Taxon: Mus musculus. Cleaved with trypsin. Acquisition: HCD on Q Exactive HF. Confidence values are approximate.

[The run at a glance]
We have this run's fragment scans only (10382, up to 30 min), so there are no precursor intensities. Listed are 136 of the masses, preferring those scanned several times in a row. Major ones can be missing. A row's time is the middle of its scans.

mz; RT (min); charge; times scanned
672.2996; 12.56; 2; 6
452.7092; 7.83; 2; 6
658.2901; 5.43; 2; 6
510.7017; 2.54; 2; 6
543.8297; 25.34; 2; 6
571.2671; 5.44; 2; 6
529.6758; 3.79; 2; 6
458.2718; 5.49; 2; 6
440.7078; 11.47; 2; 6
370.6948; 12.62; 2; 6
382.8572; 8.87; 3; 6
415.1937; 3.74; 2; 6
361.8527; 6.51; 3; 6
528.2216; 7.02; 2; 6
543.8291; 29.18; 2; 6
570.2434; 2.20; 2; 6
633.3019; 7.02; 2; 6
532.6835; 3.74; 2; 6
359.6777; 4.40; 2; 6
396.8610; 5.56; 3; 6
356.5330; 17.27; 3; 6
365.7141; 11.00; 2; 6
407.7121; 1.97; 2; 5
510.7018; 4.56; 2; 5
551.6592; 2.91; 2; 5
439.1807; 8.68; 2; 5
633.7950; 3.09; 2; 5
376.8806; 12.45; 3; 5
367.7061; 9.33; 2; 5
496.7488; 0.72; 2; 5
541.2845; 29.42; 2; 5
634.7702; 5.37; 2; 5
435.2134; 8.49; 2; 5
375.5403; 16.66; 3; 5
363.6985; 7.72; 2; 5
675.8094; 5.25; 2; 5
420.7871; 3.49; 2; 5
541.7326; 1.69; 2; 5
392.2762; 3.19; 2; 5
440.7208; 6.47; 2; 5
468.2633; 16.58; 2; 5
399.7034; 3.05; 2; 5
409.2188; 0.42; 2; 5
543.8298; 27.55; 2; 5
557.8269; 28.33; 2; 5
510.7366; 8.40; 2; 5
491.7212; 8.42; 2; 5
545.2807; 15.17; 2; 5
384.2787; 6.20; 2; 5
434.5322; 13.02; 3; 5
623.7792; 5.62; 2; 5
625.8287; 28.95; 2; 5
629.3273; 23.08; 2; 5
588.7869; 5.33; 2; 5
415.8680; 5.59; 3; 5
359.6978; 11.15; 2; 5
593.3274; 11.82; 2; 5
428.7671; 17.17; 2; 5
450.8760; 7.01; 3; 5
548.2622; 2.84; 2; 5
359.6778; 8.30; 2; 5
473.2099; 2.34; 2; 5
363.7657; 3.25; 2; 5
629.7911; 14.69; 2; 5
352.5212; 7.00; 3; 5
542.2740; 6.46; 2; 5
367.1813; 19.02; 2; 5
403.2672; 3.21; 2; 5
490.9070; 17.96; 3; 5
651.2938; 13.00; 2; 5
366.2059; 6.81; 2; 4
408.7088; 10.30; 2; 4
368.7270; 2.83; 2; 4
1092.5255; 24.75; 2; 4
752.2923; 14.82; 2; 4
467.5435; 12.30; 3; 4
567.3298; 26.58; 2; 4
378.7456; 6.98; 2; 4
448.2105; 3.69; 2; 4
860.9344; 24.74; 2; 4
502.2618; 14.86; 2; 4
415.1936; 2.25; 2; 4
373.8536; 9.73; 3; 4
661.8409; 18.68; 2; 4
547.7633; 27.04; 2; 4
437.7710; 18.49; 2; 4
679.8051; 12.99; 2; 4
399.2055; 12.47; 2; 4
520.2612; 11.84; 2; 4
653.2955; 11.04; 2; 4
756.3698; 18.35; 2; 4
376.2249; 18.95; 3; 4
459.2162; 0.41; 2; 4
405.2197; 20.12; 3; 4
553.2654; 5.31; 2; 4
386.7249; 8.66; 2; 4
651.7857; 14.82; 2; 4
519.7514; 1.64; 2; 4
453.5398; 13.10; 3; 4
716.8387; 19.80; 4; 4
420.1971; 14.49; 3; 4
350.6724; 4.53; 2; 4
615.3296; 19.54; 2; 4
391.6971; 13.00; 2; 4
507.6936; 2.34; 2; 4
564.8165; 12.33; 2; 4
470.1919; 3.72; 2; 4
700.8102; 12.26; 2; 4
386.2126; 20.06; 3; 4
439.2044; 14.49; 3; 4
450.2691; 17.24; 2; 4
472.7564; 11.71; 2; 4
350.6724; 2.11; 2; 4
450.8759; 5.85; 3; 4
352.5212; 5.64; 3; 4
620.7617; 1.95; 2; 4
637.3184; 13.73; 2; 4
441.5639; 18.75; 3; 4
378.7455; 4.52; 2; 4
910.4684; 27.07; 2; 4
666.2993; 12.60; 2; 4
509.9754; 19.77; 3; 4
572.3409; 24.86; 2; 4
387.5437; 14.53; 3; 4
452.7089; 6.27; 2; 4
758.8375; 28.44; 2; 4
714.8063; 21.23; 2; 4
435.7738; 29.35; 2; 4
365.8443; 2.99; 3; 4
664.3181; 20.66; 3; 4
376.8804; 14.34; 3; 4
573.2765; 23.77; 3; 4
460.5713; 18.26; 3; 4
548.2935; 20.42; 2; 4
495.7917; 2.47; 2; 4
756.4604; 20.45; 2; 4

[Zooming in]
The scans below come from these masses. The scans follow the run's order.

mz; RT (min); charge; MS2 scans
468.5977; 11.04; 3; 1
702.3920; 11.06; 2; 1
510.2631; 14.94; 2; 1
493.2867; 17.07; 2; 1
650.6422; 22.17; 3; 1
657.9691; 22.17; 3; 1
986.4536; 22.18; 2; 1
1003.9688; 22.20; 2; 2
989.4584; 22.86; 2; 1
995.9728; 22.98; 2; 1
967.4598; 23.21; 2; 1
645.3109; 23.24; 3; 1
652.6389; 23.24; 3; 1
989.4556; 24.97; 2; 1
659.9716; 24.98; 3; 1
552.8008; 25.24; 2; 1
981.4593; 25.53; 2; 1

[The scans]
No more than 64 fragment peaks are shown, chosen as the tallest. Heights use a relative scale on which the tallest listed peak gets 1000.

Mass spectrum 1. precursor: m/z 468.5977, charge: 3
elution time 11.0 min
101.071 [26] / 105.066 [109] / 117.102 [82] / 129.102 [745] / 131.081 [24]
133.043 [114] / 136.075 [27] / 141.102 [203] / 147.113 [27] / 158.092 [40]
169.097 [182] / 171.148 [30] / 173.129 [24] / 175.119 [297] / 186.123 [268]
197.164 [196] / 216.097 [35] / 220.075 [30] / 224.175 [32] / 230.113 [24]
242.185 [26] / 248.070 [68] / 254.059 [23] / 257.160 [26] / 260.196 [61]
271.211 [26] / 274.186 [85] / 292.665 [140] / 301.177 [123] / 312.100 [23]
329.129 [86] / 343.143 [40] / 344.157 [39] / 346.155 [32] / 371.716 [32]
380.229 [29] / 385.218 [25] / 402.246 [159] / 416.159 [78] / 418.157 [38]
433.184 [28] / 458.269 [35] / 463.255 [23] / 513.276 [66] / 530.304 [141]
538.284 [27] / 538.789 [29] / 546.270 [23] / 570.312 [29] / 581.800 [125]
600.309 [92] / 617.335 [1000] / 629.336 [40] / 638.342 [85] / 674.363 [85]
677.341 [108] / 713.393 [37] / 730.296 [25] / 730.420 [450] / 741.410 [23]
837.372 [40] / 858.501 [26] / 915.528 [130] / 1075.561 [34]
Annotated peaks: y1 +R 175.12; y2 +V 274.19; y3 +Q 402.25; y4 +Q 530.30; y5 +S 617.34; y6 +I 730.42; y7 +K[Carbamidomethyl] 915.53; y7++ 458.27; y8 +C[Carbamidomethyl] 1075.56; y8++ 538.28; y9++ +S 581.80; y10++ +L 638.34; b2 +KL 242.19; b5 +SC[Carbamidomethyl]K[Carbamidomethyl] 674.36; y1-NH3 158.09; y2-NH3 257.16; y3-NH3 385.22; y4-NH3 513.28; y5-NH3 600.31; y6-NH3 713.39; y10-H2O++ 629.34; b2-H2O 224.18; internal SQ 216.10; internal SC[Carbamidomethyl]-CO 220.08; internal SC[Carbamidomethyl] 248.07; internal SQQ 344.16; internal C[Carbamidomethyl]K[Carbamidomethyl] 346.16; internal SC[Carbamidomethyl]K[Carbamidomethyl] 433.18; internal LSC[Carbamidomethyl]K[Carbamidomethyl] 546.27; Q immonium 101.07; C(cam) immonium 133.04; y8++ 13C 538.79
Potential peptides:
1. KLSC[Carbamidomethyl]K[Carbamidomethyl]ISQQVR - 0.75
2. other - 0.25

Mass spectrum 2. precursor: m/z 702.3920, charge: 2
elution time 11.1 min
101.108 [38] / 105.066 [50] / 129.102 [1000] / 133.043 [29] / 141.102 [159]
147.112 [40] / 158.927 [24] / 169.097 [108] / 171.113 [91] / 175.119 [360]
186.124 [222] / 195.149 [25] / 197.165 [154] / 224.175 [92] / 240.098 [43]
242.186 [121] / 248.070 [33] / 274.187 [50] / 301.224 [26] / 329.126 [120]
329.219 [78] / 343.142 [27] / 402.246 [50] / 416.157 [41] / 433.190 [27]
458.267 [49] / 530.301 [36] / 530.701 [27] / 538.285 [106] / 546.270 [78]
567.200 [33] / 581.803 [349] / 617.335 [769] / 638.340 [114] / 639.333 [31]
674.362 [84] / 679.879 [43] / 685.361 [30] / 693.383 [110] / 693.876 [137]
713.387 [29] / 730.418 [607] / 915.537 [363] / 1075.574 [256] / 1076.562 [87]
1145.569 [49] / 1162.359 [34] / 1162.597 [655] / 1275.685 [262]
Annotated peaks: y1 +R 175.12; y2 +V 274.19; y3 +Q 402.25; y4 +Q 530.30; y5 +S 617.34; y6 +I 730.42; y7 +K[Carbamidomethyl] 915.54; y7++ 458.27; y8 +C[Carbamidomethyl] 1075.57; y8++ 538.29; y9 +S 1162.60; y9++ 581.80; y10 +L 1275.69; y10++ 638.34; b2 +KL 242.19; b3 +S 329.22; b5 +C[Carbamidomethyl]K[Carbamidomethyl] 674.36; y6-NH3 713.39; y9-NH3 1145.57; b2-H2O 224.18; a1 101.11; a3 301.22; prec-H2O++ 693.38; prec-NH3++ 693.88; internal SC[Carbamidomethyl] 248.07; internal LSC[Carbamidomethyl]K[Carbamidomethyl] 546.27; C(cam) immonium 133.04
Potential peptides:
1. KLSC[Carbamidomethyl]K[Carbamidomethyl]ISQQVR - 0.75
2. other - 0.25

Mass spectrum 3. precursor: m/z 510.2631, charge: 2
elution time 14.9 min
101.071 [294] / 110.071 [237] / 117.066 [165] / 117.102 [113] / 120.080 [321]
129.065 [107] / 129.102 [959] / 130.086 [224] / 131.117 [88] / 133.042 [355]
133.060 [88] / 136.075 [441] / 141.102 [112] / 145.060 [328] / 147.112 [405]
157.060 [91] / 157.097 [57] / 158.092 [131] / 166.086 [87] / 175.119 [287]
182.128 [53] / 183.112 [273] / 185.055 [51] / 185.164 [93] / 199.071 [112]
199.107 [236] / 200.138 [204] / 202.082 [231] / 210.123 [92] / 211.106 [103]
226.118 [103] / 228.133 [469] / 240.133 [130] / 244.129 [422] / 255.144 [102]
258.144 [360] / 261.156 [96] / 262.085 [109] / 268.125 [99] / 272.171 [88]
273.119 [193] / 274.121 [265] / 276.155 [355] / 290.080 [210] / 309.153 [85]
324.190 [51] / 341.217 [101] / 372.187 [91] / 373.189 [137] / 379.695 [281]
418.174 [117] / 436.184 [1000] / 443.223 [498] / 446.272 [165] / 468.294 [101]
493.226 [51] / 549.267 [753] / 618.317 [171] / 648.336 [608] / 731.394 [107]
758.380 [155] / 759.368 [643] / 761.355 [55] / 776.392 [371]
Annotated peaks: y1 +K 147.11; y2 +E 276.16; y3 +C[Carbamidomethyl] 436.18; y4 +L 549.27; y5 +V 648.34; y6 +Q 776.39; b2 +SG 145.06; b3 +V 244.13; b4 +Q 372.19; y1-H2O 129.10; y1-NH3 130.09; y2-H2O 258.14; y3-H2O 418.17; y6-H2O 758.38; y6-NH3 759.37; y6-H2O++ 379.70; b3-H2O 226.12; a2 117.07; internal GV 157.10; internal VQ-CO 200.14; internal VQ 228.13; internal C[Carbamidomethyl]E-CO 262.09; internal LC[Carbamidomethyl] 274.12; internal C[Carbamidomethyl]E 290.08; internal QVL 341.22; internal VLC[Carbamidomethyl] 373.19; Q immonium 101.07; C(cam) immonium 133.04
Potential peptides:
1. SGVQVLC[Carbamidomethyl]EK - 0.99

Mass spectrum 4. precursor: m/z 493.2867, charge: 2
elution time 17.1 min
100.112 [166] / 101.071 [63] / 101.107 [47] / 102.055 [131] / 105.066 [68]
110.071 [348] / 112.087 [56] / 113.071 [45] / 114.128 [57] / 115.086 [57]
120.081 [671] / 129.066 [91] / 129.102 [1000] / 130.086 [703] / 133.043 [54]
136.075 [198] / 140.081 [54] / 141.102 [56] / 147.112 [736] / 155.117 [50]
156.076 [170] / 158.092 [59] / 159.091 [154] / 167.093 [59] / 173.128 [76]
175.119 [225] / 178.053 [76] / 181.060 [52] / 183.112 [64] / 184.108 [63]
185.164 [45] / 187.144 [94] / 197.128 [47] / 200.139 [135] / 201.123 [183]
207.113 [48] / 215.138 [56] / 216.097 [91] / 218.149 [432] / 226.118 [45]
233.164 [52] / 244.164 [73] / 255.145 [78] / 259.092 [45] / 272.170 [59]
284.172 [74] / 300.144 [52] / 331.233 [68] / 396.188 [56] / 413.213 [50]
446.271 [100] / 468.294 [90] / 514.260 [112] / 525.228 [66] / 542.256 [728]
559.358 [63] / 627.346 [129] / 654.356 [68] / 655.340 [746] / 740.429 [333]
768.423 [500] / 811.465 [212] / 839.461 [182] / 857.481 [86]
Annotated peaks: y1 +K 147.11; y2 +A 218.15; y3 +L 331.23; b2 +[Formyl]-VR 284.17; b3 +E 413.21; b4 +E 542.26; b5 +I 655.34; b6 +L 768.42; b7 +A 839.46; y1-H2O 129.10; y1-NH3 130.09; y2-H2O 200.14; y2-NH3 201.12; b3-NH3 396.19; b4-NH3 525.23; a4 514.26; a5 627.35; a6 740.43; a7 811.47; internal EE 259.09; K immonium 101.11; E immonium 102.06; R-NH3 immonium 112.09
Potential peptides:
1. [Formyl]-VREEILAK - 0.90

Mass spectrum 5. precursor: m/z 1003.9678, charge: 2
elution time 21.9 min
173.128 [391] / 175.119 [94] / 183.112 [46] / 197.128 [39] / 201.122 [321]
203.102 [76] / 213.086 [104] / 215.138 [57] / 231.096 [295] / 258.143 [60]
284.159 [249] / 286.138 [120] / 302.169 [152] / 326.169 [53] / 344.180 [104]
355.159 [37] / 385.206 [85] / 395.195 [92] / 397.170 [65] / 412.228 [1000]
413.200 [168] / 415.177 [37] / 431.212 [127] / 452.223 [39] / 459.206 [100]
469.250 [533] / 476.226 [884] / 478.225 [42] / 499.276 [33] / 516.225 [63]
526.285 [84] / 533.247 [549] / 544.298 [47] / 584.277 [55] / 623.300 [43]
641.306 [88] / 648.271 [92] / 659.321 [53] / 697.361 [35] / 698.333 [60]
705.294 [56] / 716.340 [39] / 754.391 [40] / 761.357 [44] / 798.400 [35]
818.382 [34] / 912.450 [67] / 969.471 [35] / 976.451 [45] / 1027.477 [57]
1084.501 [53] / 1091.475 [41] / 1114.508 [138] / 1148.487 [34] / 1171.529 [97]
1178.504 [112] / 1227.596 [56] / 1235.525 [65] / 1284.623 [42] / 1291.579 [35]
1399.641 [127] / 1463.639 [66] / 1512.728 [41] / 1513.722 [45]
Annotated peaks: y1 +R 175.12; y4 +PGM[Oxidation] 476.23; y6 +GD 648.27; y7 +L 761.36; y9 +NT 976.45; y10 +D 1091.48; y11 +S 1178.50; y12 +L 1291.58; y13 +D[Carbamidomethyl] 1463.64; b2 +SL 201.12; b3 +T 302.17; b4 +E 431.21; b5 +L 544.30; b6 +D[Carbamidomethyl] 716.34; y4-CH4SO 412.23; y4-NH3 459.21; y6-CH4SO 584.28; y7-CH4SO 697.36; y9-CH4SO 912.45; y10-CH4SO 1027.48; y11-CH4SO 1114.51; y12-CH4SO 1227.60; y14-CH4SO 1512.73; b2-H2O 183.11; b3-H2O 284.16; b4-H2O 413.20; b5-H2O 526.29; b6-H2O 698.33; b13-NH3 1399.64; a2 173.13; internal LT-H2O 197.13; internal TE-CO 203.10; internal DP 213.09; internal LT 215.14; internal TE 231.10; internal LD[Carbamidomethyl]-CO 258.14; internal LD[Carbamidomethyl] 286.14; internal LTE-H2O 326.17; internal LTE 344.18; internal ELD[Carbamidomethyl]-H2O 397.17; internal ELD[Carbamidomethyl] 415.18; internal TELD[Carbamidomethyl] 516.23; y14-CH4SO 13C 1513.72
Potential peptides:
1. SLTELD[Carbamidomethyl]LSDNTLGDPGM[Oxidation]R - 0.45
2. SLTELDLSDNTLGD[Carbamidomethyl]PGM[Oxidation]R - 0.15
3. SLTELDLSD[Carbamidomethyl]NTLGDPGM[Oxidation]R - 0.10
4. other - 0.30

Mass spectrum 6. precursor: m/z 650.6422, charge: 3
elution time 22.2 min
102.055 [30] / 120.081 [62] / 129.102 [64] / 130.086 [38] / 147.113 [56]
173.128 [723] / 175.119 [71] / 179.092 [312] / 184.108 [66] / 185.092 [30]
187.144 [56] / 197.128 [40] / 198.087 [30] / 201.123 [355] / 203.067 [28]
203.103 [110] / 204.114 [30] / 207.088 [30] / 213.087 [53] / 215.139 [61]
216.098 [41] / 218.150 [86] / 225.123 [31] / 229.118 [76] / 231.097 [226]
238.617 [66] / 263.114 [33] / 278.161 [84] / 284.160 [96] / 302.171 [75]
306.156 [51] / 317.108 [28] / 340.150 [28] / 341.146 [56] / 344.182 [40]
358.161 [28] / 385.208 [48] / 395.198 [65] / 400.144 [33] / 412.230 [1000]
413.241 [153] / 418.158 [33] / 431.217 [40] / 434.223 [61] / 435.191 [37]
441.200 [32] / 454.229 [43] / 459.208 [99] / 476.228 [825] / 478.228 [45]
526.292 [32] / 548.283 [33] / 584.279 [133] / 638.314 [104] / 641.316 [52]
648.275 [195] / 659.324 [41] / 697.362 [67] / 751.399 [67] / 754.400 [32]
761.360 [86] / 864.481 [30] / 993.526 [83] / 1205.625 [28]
Annotated peaks: y1 +R 175.12; y4 +PGM[Oxidation] 476.23; y4++ 238.62; y6 +GD 648.28; y7 +L 761.36; b2 +SL 201.12; b3 +T 302.17; b4 +E 431.22; b6 +LD 659.32; y4-CH4SO 412.23; y6-CH4SO 584.28; y7-CH4SO 697.36; b3-H2O 284.16; b5-H2O 526.29; b6-H2O 641.32; b7-H2O 754.40; a2 173.13; internal DP-CO 185.09; internal LT-CO 187.14; internal LT-H2O 197.13; internal NT-H2O 198.09; internal SD 203.07; internal TE-CO 203.10; internal DP 213.09; internal LT 215.14; internal NT 216.10; internal LD 229.12; internal TE 231.10; internal SDN 317.11; internal ELD-H2O 340.15; internal LTE 344.18; internal ELD 358.16; internal SDNT 418.16; internal TELD 459.21; E immonium 102.06
Potential peptides:
1. SLTELDLSDNTLGDPGM[Oxidation]R - 0.75
2. SLTELDLSDNTLGDP[Oxidation]GMR - 0.15

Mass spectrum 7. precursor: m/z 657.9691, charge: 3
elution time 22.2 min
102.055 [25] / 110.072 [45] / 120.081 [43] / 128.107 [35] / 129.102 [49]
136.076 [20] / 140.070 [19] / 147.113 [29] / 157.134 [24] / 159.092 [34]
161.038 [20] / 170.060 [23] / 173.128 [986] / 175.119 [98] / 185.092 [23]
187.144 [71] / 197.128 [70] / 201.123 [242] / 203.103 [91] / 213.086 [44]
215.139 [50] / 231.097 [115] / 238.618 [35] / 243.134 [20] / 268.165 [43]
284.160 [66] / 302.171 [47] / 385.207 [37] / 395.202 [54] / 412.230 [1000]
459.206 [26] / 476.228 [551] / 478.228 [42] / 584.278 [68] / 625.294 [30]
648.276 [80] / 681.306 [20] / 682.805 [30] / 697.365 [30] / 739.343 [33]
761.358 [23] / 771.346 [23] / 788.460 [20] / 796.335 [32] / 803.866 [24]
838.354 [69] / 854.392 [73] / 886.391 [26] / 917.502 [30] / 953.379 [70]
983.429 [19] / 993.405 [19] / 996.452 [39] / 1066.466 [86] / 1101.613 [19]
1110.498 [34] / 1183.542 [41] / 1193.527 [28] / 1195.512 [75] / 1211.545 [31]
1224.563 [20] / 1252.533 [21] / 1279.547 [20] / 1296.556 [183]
Annotated peaks: y1 +R 175.12; y4 +PGM[Oxidation] 476.23; y4++ 238.62; y6 +GD 648.28; y7 +L 761.36; y14++ 771.35; y16++ +TE 886.39; b2 +SL 201.12; b3 +T 302.17; b6 +ELD[Cation:Na] 681.31; b9 +LSD 996.45; b10 +N 1110.50; b11 +T 1211.55; y4-CH4SO 412.23; y4-NH3 459.21; y6-CH4SO 584.28; y7-CH4SO 697.37; y14-CH4SO++ 739.34; y16-CH4SO++ 854.39; b3-H2O 284.16; b11-H2O 1193.53; a2 173.13; a11 1183.54; internal DP-CO 185.09; internal LT-CO 187.14; internal LT-H2O 197.13; internal TE-CO 203.10; internal DP 213.09; internal LT 215.14; internal TE 231.10; internal EL 243.13; E immonium 102.06
Potential peptides:
1. SLTELDLSDNTLGDPGM[Oxidation]R, carrying a sodium ion in place of a proton (+21.982 Da) at an undetermined site - 0.80
2. SLTELDLSDNTLGDP[Oxidation]GMR with a sodium ion in place of a proton (+21.982 Da); the site is not settled - 0.05

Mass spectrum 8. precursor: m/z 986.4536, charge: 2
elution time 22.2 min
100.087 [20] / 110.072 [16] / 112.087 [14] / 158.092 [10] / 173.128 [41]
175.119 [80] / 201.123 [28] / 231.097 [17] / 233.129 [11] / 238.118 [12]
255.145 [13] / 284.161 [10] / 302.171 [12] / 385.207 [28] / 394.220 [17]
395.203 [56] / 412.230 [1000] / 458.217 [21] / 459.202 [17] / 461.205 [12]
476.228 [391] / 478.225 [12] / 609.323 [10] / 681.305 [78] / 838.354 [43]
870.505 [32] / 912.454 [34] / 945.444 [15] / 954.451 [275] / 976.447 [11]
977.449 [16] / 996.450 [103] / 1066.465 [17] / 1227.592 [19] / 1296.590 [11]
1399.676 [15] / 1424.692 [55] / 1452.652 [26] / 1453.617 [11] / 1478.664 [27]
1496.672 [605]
Annotated peaks: y1 +R 175.12; y4 +PGM[Oxidation] 476.23; y9 976.45; b2 +SL 201.12; b3 +T 302.17; b6 +E[Cation:Na]LD 681.31; b9 +LSD 996.45; b14 1496.67; y1-NH3 158.09; y4-CH4SO 412.23; y4-H2O 458.22; y4-NH3 459.20; y9-CH4SO 912.45; y12-CH4SO 1227.59; b3-H2O 284.16; b14-H2O 1478.66; a2 173.13; prec-CH4SO++ 954.45; prec-H2O++ 977.45; R-NH3 immonium 112.09
Potential peptides:
1. SLTELDLSDNTLGDPGM[Oxidation]R plus a sodium ion in place of a proton (+21.982 Da), site not determined - 0.35
2. SLTELDLSDNTLGDP[Oxidation]GMR and a sodium ion in place of a proton (+21.982 Da), position not fixed by the fragments - 0.05
3. other - 0.60

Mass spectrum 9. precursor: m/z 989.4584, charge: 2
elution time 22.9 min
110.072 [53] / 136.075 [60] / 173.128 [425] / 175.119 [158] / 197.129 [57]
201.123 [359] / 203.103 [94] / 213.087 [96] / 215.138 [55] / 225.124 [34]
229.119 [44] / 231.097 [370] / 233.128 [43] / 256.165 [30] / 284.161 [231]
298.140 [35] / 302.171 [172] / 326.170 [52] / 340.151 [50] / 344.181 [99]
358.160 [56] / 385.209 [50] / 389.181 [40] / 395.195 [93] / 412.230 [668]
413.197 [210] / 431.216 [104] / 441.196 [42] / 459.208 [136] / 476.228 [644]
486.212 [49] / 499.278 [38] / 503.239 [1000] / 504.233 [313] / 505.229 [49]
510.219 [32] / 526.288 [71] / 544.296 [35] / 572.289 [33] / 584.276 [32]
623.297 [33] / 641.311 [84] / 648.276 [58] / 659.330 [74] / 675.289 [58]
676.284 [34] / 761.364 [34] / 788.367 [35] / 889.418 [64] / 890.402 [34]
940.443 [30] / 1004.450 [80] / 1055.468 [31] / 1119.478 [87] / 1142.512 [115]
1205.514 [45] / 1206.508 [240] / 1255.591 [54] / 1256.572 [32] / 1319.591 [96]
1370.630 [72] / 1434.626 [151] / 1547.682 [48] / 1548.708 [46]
Annotated peaks: y1 +R 175.12; y4 +PGM[Oxidation] 476.23; y6 +GD 648.28; y7 +L 761.36; y8 +T[Formyl] 890.40; y9 +N 1004.45; y10 +D 1119.48; y11 +S 1206.51; y12 +L 1319.59; y13 +D 1434.63; y14 +L 1547.68; b2 +SL 201.12; b3 +T 302.17; b4 +E 431.22; b5 +L 544.30; b6 +D 659.33; y4-CH4SO 412.23; y4-NH3 459.21; y6-CH4SO 584.28; y9-CH4SO 940.44; y11-CH4SO 1142.51; y12-CH4SO 1255.59; b3-H2O 284.16; b4-H2O 413.20; b5-H2O 526.29; b6-H2O 641.31; b13-NH3 1370.63; a2 173.13; internal LT-H2O 197.13; internal TE-CO 203.10; internal DP 213.09; internal LT 215.14; internal LD 229.12; internal TE 231.10; internal LTE-H2O 326.17; internal ELD-H2O 340.15; internal LTE 344.18; internal ELD 358.16
Potential peptides:
1. SLTELDLSDNT[Formyl]LGDPGM[Oxidation]R - 0.80
2. SLTELDLSDNT[Formyl]LGDP[Oxidation]GMR - 0.10

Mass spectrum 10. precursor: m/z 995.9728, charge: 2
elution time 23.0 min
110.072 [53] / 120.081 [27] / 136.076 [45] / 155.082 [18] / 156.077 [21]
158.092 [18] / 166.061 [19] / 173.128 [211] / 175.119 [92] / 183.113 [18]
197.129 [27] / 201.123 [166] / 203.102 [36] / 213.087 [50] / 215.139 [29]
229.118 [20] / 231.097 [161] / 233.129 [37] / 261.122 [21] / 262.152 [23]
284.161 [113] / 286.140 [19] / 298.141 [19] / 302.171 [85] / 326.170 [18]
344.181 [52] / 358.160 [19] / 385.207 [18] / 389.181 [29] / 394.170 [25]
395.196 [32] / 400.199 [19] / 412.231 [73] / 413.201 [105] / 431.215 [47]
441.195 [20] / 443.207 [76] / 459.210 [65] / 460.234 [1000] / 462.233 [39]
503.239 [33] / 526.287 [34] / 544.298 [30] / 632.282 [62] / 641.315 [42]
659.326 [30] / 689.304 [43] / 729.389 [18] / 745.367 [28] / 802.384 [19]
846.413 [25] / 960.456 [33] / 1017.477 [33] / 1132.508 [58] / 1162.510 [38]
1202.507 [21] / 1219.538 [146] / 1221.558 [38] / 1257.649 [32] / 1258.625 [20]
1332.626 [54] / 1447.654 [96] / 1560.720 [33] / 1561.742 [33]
Annotated peaks: y1 +R 175.12; y4 +PGM 460.23; y6 +GD 632.28; y7 +L 745.37; y8 +T 846.41; y9 +N 960.46; y10 +D[Carbamidomethyl] 1132.51; y11 +S 1219.54; y12 +L 1332.63; y13 +D 1447.65; y14 +L 1560.72; b2 +SL 201.12; b3 +T 302.17; b4 +E 431.22; b5 +L 544.30; b6 +D 659.33; y1-NH3 158.09; y4-NH3 443.21; y11-NH3 1202.51; b2-H2O 183.11; b3-H2O 284.16; b4-H2O 413.20; b5-H2O 526.29; b6-H2O 641.32; a2 173.13; internal PG 155.08; internal LT-H2O 197.13; internal TE-CO 203.10; internal DP 213.09; internal LT 215.14; internal LD 229.12; internal TE 231.10; internal LGD 286.14; internal LTE-H2O 326.17; internal LTE 344.18; internal ELD 358.16; internal TELD 459.21
Potential peptides:
1. SLTELDLSD[Carbamidomethyl]NTLGDPGMR - 0.40
2. SLTELDLSDNTLGD[Carbamidomethyl]PGMR - 0.35
3. other - 0.25

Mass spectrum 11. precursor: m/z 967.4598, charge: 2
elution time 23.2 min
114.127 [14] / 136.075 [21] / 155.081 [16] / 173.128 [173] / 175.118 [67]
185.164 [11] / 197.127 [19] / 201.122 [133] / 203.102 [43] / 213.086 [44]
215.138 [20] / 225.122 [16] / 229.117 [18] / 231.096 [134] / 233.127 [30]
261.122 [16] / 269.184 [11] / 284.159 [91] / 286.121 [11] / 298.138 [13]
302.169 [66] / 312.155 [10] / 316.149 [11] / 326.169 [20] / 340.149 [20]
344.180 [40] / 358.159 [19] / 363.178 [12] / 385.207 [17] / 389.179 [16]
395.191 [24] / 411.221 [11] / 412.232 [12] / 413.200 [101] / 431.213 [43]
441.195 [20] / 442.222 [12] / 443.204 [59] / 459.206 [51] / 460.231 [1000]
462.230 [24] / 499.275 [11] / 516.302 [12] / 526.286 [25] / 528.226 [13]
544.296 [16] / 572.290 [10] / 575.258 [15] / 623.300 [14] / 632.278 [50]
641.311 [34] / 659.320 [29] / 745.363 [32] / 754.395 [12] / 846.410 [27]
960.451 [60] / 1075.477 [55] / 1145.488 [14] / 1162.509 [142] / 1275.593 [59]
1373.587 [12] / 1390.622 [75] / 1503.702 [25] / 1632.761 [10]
Annotated peaks: y1 +R 175.12; y3 +GM 363.18; y4 +P 460.23; y5 +D 575.26; y6 +G 632.28; y7 +L 745.36; y8 +T 846.41; y9 +N 960.45; y10 +D 1075.48; y11 +S 1162.51; y12 +L 1275.59; y13 +D 1390.62; y14 +L 1503.70; b2 +SL 201.12; b3 +T 302.17; b4 +E 431.21; b5 +L 544.30; b6 +D 659.32; y4-H2O 442.22; y4-NH3 443.20; y11-NH3 1145.49; y13-NH3 1373.59; b3-H2O 284.16; b4-H2O 413.20; b5-H2O 526.29; b6-H2O 641.31; b7-H2O 754.40; a2 173.13; a5 516.30; internal PG 155.08; internal LT-H2O 197.13; internal TE-CO 203.10; internal DP 213.09; internal LT 215.14; internal LD 229.12; internal TE 231.10; internal PGM 286.12; internal DLS-H2O 298.14; internal DLS 316.15; internal LTE-H2O 326.17; internal ELD-H2O 340.15; internal LTE 344.18; internal ELD 358.16; internal TELD 459.21
Potential peptides:
1. SLTELDLSDNTLGDPGMR - 0.99

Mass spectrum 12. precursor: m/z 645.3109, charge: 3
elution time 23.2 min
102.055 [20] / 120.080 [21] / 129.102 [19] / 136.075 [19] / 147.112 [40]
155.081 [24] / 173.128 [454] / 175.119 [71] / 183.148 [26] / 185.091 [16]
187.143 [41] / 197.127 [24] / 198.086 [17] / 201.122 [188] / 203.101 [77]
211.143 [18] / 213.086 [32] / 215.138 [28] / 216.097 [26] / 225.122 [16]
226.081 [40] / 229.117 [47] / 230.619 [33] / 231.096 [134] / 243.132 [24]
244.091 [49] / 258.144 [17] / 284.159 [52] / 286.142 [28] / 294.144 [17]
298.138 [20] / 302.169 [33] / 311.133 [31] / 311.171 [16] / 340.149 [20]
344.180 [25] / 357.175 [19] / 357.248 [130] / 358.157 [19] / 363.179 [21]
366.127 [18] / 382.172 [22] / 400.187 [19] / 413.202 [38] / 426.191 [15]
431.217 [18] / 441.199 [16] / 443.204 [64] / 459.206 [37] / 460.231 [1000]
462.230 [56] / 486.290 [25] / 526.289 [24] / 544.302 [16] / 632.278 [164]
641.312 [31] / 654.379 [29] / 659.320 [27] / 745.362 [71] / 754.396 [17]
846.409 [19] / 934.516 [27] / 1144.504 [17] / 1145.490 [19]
Same neutral mass as scan 11, in a different charge state and at about the same time. Shared peaks include that scan's b3, b6, y1, y3, y4, y6, y7 and y8.
Annotated peaks: y1 +R 175.12; y3 +GM 363.18; y4 +P 460.23; y4++ 230.62; y6 +GD 632.28; y7 +L 745.36; y8 +T 846.41; b2 +SL 201.12; b3 +T 302.17; b6 +ELD 659.32; y4-NH3 443.20; y11-H2O 1144.50; y11-NH3 1145.49; b3-H2O 284.16; b4-H2O 413.20; b5-H2O 526.29; b6-H2O 641.31; b7-H2O 754.40; a2 173.13; internal PG 155.08; internal DP-CO 185.09; internal LT-CO 187.14; internal LT-H2O 197.13; internal NT-H2O 198.09; internal TE-CO 203.10; internal DP 213.09; internal LT 215.14; internal NT 216.10; internal EL-H2O 225.12; internal LD 229.12; internal TE 231.10; internal EL 243.13; internal ELD-H2O 340.15; internal LTE 344.18; internal ELD 358.16; internal TELD 459.21; E immonium 102.06
Potential peptides:
1. SLTELDLSDNTLGDPGMR - 0.99

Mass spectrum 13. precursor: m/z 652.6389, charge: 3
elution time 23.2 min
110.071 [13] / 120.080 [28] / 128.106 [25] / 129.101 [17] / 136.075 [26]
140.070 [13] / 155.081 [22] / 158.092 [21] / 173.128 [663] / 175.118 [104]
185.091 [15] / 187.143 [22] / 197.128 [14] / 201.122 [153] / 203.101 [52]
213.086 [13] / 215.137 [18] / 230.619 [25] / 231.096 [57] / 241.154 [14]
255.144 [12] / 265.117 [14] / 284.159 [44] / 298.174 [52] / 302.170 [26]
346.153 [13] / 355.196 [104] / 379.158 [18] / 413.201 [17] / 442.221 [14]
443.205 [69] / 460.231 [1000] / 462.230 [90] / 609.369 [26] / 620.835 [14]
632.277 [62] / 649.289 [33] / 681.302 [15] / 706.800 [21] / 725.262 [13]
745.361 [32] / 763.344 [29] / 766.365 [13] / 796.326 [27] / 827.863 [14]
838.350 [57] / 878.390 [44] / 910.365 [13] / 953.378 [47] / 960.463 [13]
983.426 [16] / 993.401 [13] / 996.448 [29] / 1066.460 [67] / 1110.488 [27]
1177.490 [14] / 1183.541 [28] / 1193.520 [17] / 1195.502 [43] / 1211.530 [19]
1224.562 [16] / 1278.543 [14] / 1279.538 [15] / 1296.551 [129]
Against scan 12, this peptide measures about 21.98 Da heavier. Shared peaks include scan 12's b2, b3, y1, y4, y4++, y6 and y7.
Annotated peaks: y1 +R 175.12; y4 +PGM 460.23; y4++ 230.62; y6 +GD 632.28; y7 +L 745.36; y12++ 649.29; y13++ +D 706.80; y14++ +L 763.34; y15++ +E 827.86; y16++ +T 878.39; b2 +SL 201.12; b3 +T 302.17; b9 996.45; b10 +N 1110.49; b11 +T 1211.53; y1-NH3 158.09; y3-NH3 346.15; y4-H2O 442.22; y4-NH3 443.21; b3-H2O 284.16; b4-H2O 413.20; b11-H2O 1193.52; a2 173.13; a11 1183.54; internal PG 155.08; internal DP-CO 185.09; internal LT-CO 187.14; internal LT-H2O 197.13; internal TE-CO 203.10; internal DP 213.09; internal LT 215.14; internal TE 231.10
Potential peptides:
1. SLTELDLSDNTLGDPGMR, carrying a sodium ion in place of a proton (+21.982 Da) at an undetermined site - 0.90

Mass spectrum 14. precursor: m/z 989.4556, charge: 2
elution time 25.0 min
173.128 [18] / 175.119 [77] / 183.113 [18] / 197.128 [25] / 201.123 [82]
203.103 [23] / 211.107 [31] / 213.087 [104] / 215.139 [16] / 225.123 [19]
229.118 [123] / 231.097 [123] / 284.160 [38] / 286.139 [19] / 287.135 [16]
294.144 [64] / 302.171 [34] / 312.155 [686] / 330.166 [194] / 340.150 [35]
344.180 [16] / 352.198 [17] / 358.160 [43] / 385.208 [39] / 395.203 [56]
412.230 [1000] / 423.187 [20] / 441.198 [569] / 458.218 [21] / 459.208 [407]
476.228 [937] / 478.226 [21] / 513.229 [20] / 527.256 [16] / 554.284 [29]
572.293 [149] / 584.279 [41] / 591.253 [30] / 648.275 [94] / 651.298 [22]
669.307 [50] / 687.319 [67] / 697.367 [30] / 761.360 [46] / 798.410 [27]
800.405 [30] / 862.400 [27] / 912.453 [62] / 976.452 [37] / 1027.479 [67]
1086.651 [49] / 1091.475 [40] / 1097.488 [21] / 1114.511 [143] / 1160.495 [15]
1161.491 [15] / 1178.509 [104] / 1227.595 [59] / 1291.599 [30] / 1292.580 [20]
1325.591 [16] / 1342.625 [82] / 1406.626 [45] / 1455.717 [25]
Annotated peaks: y1 +R 175.12; y4 +PGM[Oxidation] 476.23; y5 +D 591.25; y6 +G 648.28; y7 +L 761.36; y8 +T 862.40; y9 +N 976.45; y10 +D 1091.48; y11 +S 1178.51; y12 +L 1291.60; y13 +D 1406.63; b2 +[Formyl]-SL 229.12; b3 +T 330.17; b4 +E 459.21; b5 +L 572.29; b6 +D 687.32; b7 +L 800.41; y4-CH4SO 412.23; y4-H2O 458.22; y5-CH4SO 527.26; y6-CH4SO 584.28; y8-CH4SO 798.41; y9-CH4SO 912.45; y10-CH4SO 1027.48; y11-CH4SO 1114.51; y11-H2O 1160.50; y11-NH3 1161.49; y12-CH4SO 1227.60; y13-CH4SO 1342.63; b2-H2O 211.11; b3-H2O 312.16; b4-H2O 441.20; b5-H2O 554.28; b6-H2O 669.31; a2 201.12; a3 302.17; internal LT-H2O 197.13; internal TE-CO 203.10; internal DP 213.09; internal LT 215.14; internal TE 231.10; internal LGD 286.14; internal ELD-H2O 340.15; internal LTE 344.18; internal ELD 358.16
Potential peptides:
1. [Formyl]-SLTELDLSDNTLGDPGM[Oxidation]R - 0.80
2. [Formyl]-SLTELDLSDNTLGDP[Oxidation]GMR - 0.05

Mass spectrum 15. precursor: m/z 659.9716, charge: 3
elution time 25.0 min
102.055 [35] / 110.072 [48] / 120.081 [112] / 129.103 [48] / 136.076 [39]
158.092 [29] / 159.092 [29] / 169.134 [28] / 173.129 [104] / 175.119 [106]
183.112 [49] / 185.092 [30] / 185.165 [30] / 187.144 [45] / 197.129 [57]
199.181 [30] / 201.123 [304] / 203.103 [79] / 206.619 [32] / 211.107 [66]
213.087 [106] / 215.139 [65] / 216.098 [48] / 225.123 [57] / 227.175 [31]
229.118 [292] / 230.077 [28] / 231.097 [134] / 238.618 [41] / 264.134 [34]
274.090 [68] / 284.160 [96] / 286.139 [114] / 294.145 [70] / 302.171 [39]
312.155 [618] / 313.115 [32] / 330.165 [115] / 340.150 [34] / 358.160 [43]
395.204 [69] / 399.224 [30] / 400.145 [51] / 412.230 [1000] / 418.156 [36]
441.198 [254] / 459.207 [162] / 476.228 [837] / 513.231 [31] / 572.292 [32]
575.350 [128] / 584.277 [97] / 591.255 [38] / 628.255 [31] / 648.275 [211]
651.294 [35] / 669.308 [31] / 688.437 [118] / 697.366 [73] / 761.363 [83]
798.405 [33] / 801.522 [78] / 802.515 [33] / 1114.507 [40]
Annotated peaks: y1 +R 175.12; y4 +PGM[Oxidation] 476.23; y4++ 238.62; y5 +D 591.26; y6 +G 648.28; y7 +L 761.36; b2 +[Formyl]-SL 229.12; b3 +T 330.17; b4 +E 459.21; b5 +L 572.29; y1-NH3 158.09; y4-CH4SO 412.23; y4-CH4SO++ 206.62; y6-CH4SO 584.28; y7-CH4SO 697.37; y8-CH4SO 798.41; y11-CH4SO 1114.51; b2-H2O 211.11; b3-H2O 312.16; b4-H2O 441.20; b6-H2O 669.31; a2 201.12; a3 302.17; internal DP-CO 185.09; internal LT-CO 187.14; internal LT-H2O 197.13; internal TE-CO 203.10; internal DP 213.09; internal LT 215.14; internal NT 216.10; internal DN 230.08; internal TE 231.10; internal LGD 286.14; internal ELD-H2O 340.15; internal ELD 358.16; internal SDNT 418.16; E immonium 102.06
Potential peptides:
1. [Formyl]-SLTELDLSDNTLGDPGM[Oxidation]R - 0.75
2. [Formyl]-SLTELDLSDNTLGDP[Oxidation]GMR - 0.10
3. other - 0.15

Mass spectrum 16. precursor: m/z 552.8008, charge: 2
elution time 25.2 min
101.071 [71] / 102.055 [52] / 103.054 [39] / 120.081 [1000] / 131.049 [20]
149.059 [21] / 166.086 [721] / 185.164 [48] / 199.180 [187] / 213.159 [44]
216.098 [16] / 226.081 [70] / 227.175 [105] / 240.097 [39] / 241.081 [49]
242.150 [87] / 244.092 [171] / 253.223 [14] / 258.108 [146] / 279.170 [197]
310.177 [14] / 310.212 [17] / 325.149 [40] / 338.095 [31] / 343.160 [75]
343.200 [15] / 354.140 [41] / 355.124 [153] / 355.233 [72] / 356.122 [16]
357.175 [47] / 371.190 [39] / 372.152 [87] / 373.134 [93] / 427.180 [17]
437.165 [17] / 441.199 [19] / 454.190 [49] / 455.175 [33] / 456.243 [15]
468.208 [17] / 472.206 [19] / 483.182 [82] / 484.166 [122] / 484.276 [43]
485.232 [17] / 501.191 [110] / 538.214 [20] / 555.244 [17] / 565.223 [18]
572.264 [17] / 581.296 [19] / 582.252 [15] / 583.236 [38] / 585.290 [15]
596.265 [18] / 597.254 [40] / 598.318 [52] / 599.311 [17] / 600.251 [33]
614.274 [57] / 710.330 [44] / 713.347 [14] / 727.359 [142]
Annotated peaks: y1 +F 166.09; y2 +L 279.17; b2 +LI 227.18; b3 +Q 355.23; b4 +E 484.28; b5 +N 598.32; b6 +E 727.36; b5-NH3 581.30; b6-NH3 710.33; a2 199.18; internal VL-CO 185.16; internal VL 213.16; internal EN-CO 216.10; internal EN-H2O 226.08; internal QE-H2O 240.10; internal IQ 242.15; internal EN 244.09; internal QE 258.11; internal NEV-H2O 325.15; internal NEV 343.16; internal QEN-H2O 354.14; internal ENE-H2O 355.12; internal IQE 371.19; internal QEN 372.15; internal ENE 373.13; internal NEVL 456.24; internal ENEV 472.21; internal IQEN 485.23; internal QENE 501.19; Q immonium 101.07; E immonium 102.06; F immonium 120.08
Potential peptides:
1. LIQENEVLF - 0.99

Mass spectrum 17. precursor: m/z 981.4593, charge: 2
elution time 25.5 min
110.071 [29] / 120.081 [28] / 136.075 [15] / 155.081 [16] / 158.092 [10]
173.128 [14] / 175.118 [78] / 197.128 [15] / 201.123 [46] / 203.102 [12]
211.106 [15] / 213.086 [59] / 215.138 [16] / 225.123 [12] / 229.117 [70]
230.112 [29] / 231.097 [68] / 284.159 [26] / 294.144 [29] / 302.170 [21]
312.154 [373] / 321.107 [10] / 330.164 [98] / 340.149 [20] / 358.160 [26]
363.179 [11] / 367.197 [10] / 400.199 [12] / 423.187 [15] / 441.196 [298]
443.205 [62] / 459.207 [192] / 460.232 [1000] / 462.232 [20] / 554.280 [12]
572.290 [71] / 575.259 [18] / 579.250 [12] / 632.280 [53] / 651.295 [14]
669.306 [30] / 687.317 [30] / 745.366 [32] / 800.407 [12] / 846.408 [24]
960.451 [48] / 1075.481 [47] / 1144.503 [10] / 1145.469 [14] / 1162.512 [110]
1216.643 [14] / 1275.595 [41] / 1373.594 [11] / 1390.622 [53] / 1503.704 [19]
Relative to scan 12, this peptide measures about 27.99 Da heavier. Shared peaks include that scan's y1, y3, y4, y6, y7 and y8. Moved by the same mass: that scan's b2 to 229.12, b3 to 330.16, b6 to 687.32.
Annotated peaks: y1 +R 175.12; y3 +GM 363.18; y4 +P 460.23; y5 +D 575.26; y6 +G 632.28; y7 +L 745.37; y8 +T 846.41; y9 +N 960.45; y10 +D 1075.48; y11 +S 1162.51; y12 +L 1275.60; y13 +D 1390.62; y14 +L 1503.70; b2 +[Formyl]-SL 229.12; b3 +T 330.16; b4 +E 459.21; b5 +L 572.29; b6 +D 687.32; b7 +L 800.41; y1-NH3 158.09; y4-NH3 443.21; y11-H2O 1144.50; y13-NH3 1373.59; b2-H2O 211.11; b3-H2O 312.15; b4-H2O 441.20; b5-H2O 554.28; b6-H2O 669.31; a2 201.12; a3 302.17; internal PG 155.08; internal LT-H2O 197.13; internal TE-CO 203.10; internal DP 213.09; internal LT 215.14; internal TE 231.10; internal ELD-H2O 340.15; internal ELD 358.16
Potential peptides:
1. [Formyl]-SLTELDLSDNTLGDPGMR - 0.85
2. other - 0.15

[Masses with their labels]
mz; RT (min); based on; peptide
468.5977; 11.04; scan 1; KLSC[Carbamidomethyl]K[Carbamidomethyl]ISQQVR (uncertain)
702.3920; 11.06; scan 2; KLSC[Carbamidomethyl]K[Carbamidomethyl]ISQQVR (uncertain)
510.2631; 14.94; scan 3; SGVQVLC[Carbamidomethyl]EK
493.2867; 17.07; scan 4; [Formyl]-VREEILAK
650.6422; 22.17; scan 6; SLTELDLSDNTLGDPGM[Oxidation]R (site uncertain)
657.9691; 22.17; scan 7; SLTELDLSDNTLGDPGM[Oxidation]R and a sodium ion in place of a proton (+21.982 Da), position not fixed by the fragments (site uncertain)
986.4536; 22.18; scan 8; SLTELDLSDNTLGDPGM[Oxidation]R plus a sodium ion in place of a proton (+21.982 Da), site not determined (only a guess)
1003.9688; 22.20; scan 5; SLTELD[Carbamidomethyl]LSDNTLGDPGM[Oxidation]R (only a guess)
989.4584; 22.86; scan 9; SLTELDLSDNT[Formyl]LGDPGM[Oxidation]R (site uncertain)
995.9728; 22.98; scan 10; SLTELDLSD[Carbamidomethyl]NTLGDPGMR (only a guess)
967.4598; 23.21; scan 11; SLTELDLSDNTLGDPGMR
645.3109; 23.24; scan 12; SLTELDLSDNTLGDPGMR
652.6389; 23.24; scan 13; SLTELDLSDNTLGDPGMR + a sodium ion in place of a proton (+21.982 Da) (site open)
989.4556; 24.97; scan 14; [Formyl]-SLTELDLSDNTLGDPGM[Oxidation]R (site uncertain)
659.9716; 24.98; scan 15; [Formyl]-SLTELDLSDNTLGDPGM[Oxidation]R (site uncertain)
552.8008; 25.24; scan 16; LIQENEVLF
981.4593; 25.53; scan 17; [Formyl]-SLTELDLSDNTLGDPGMR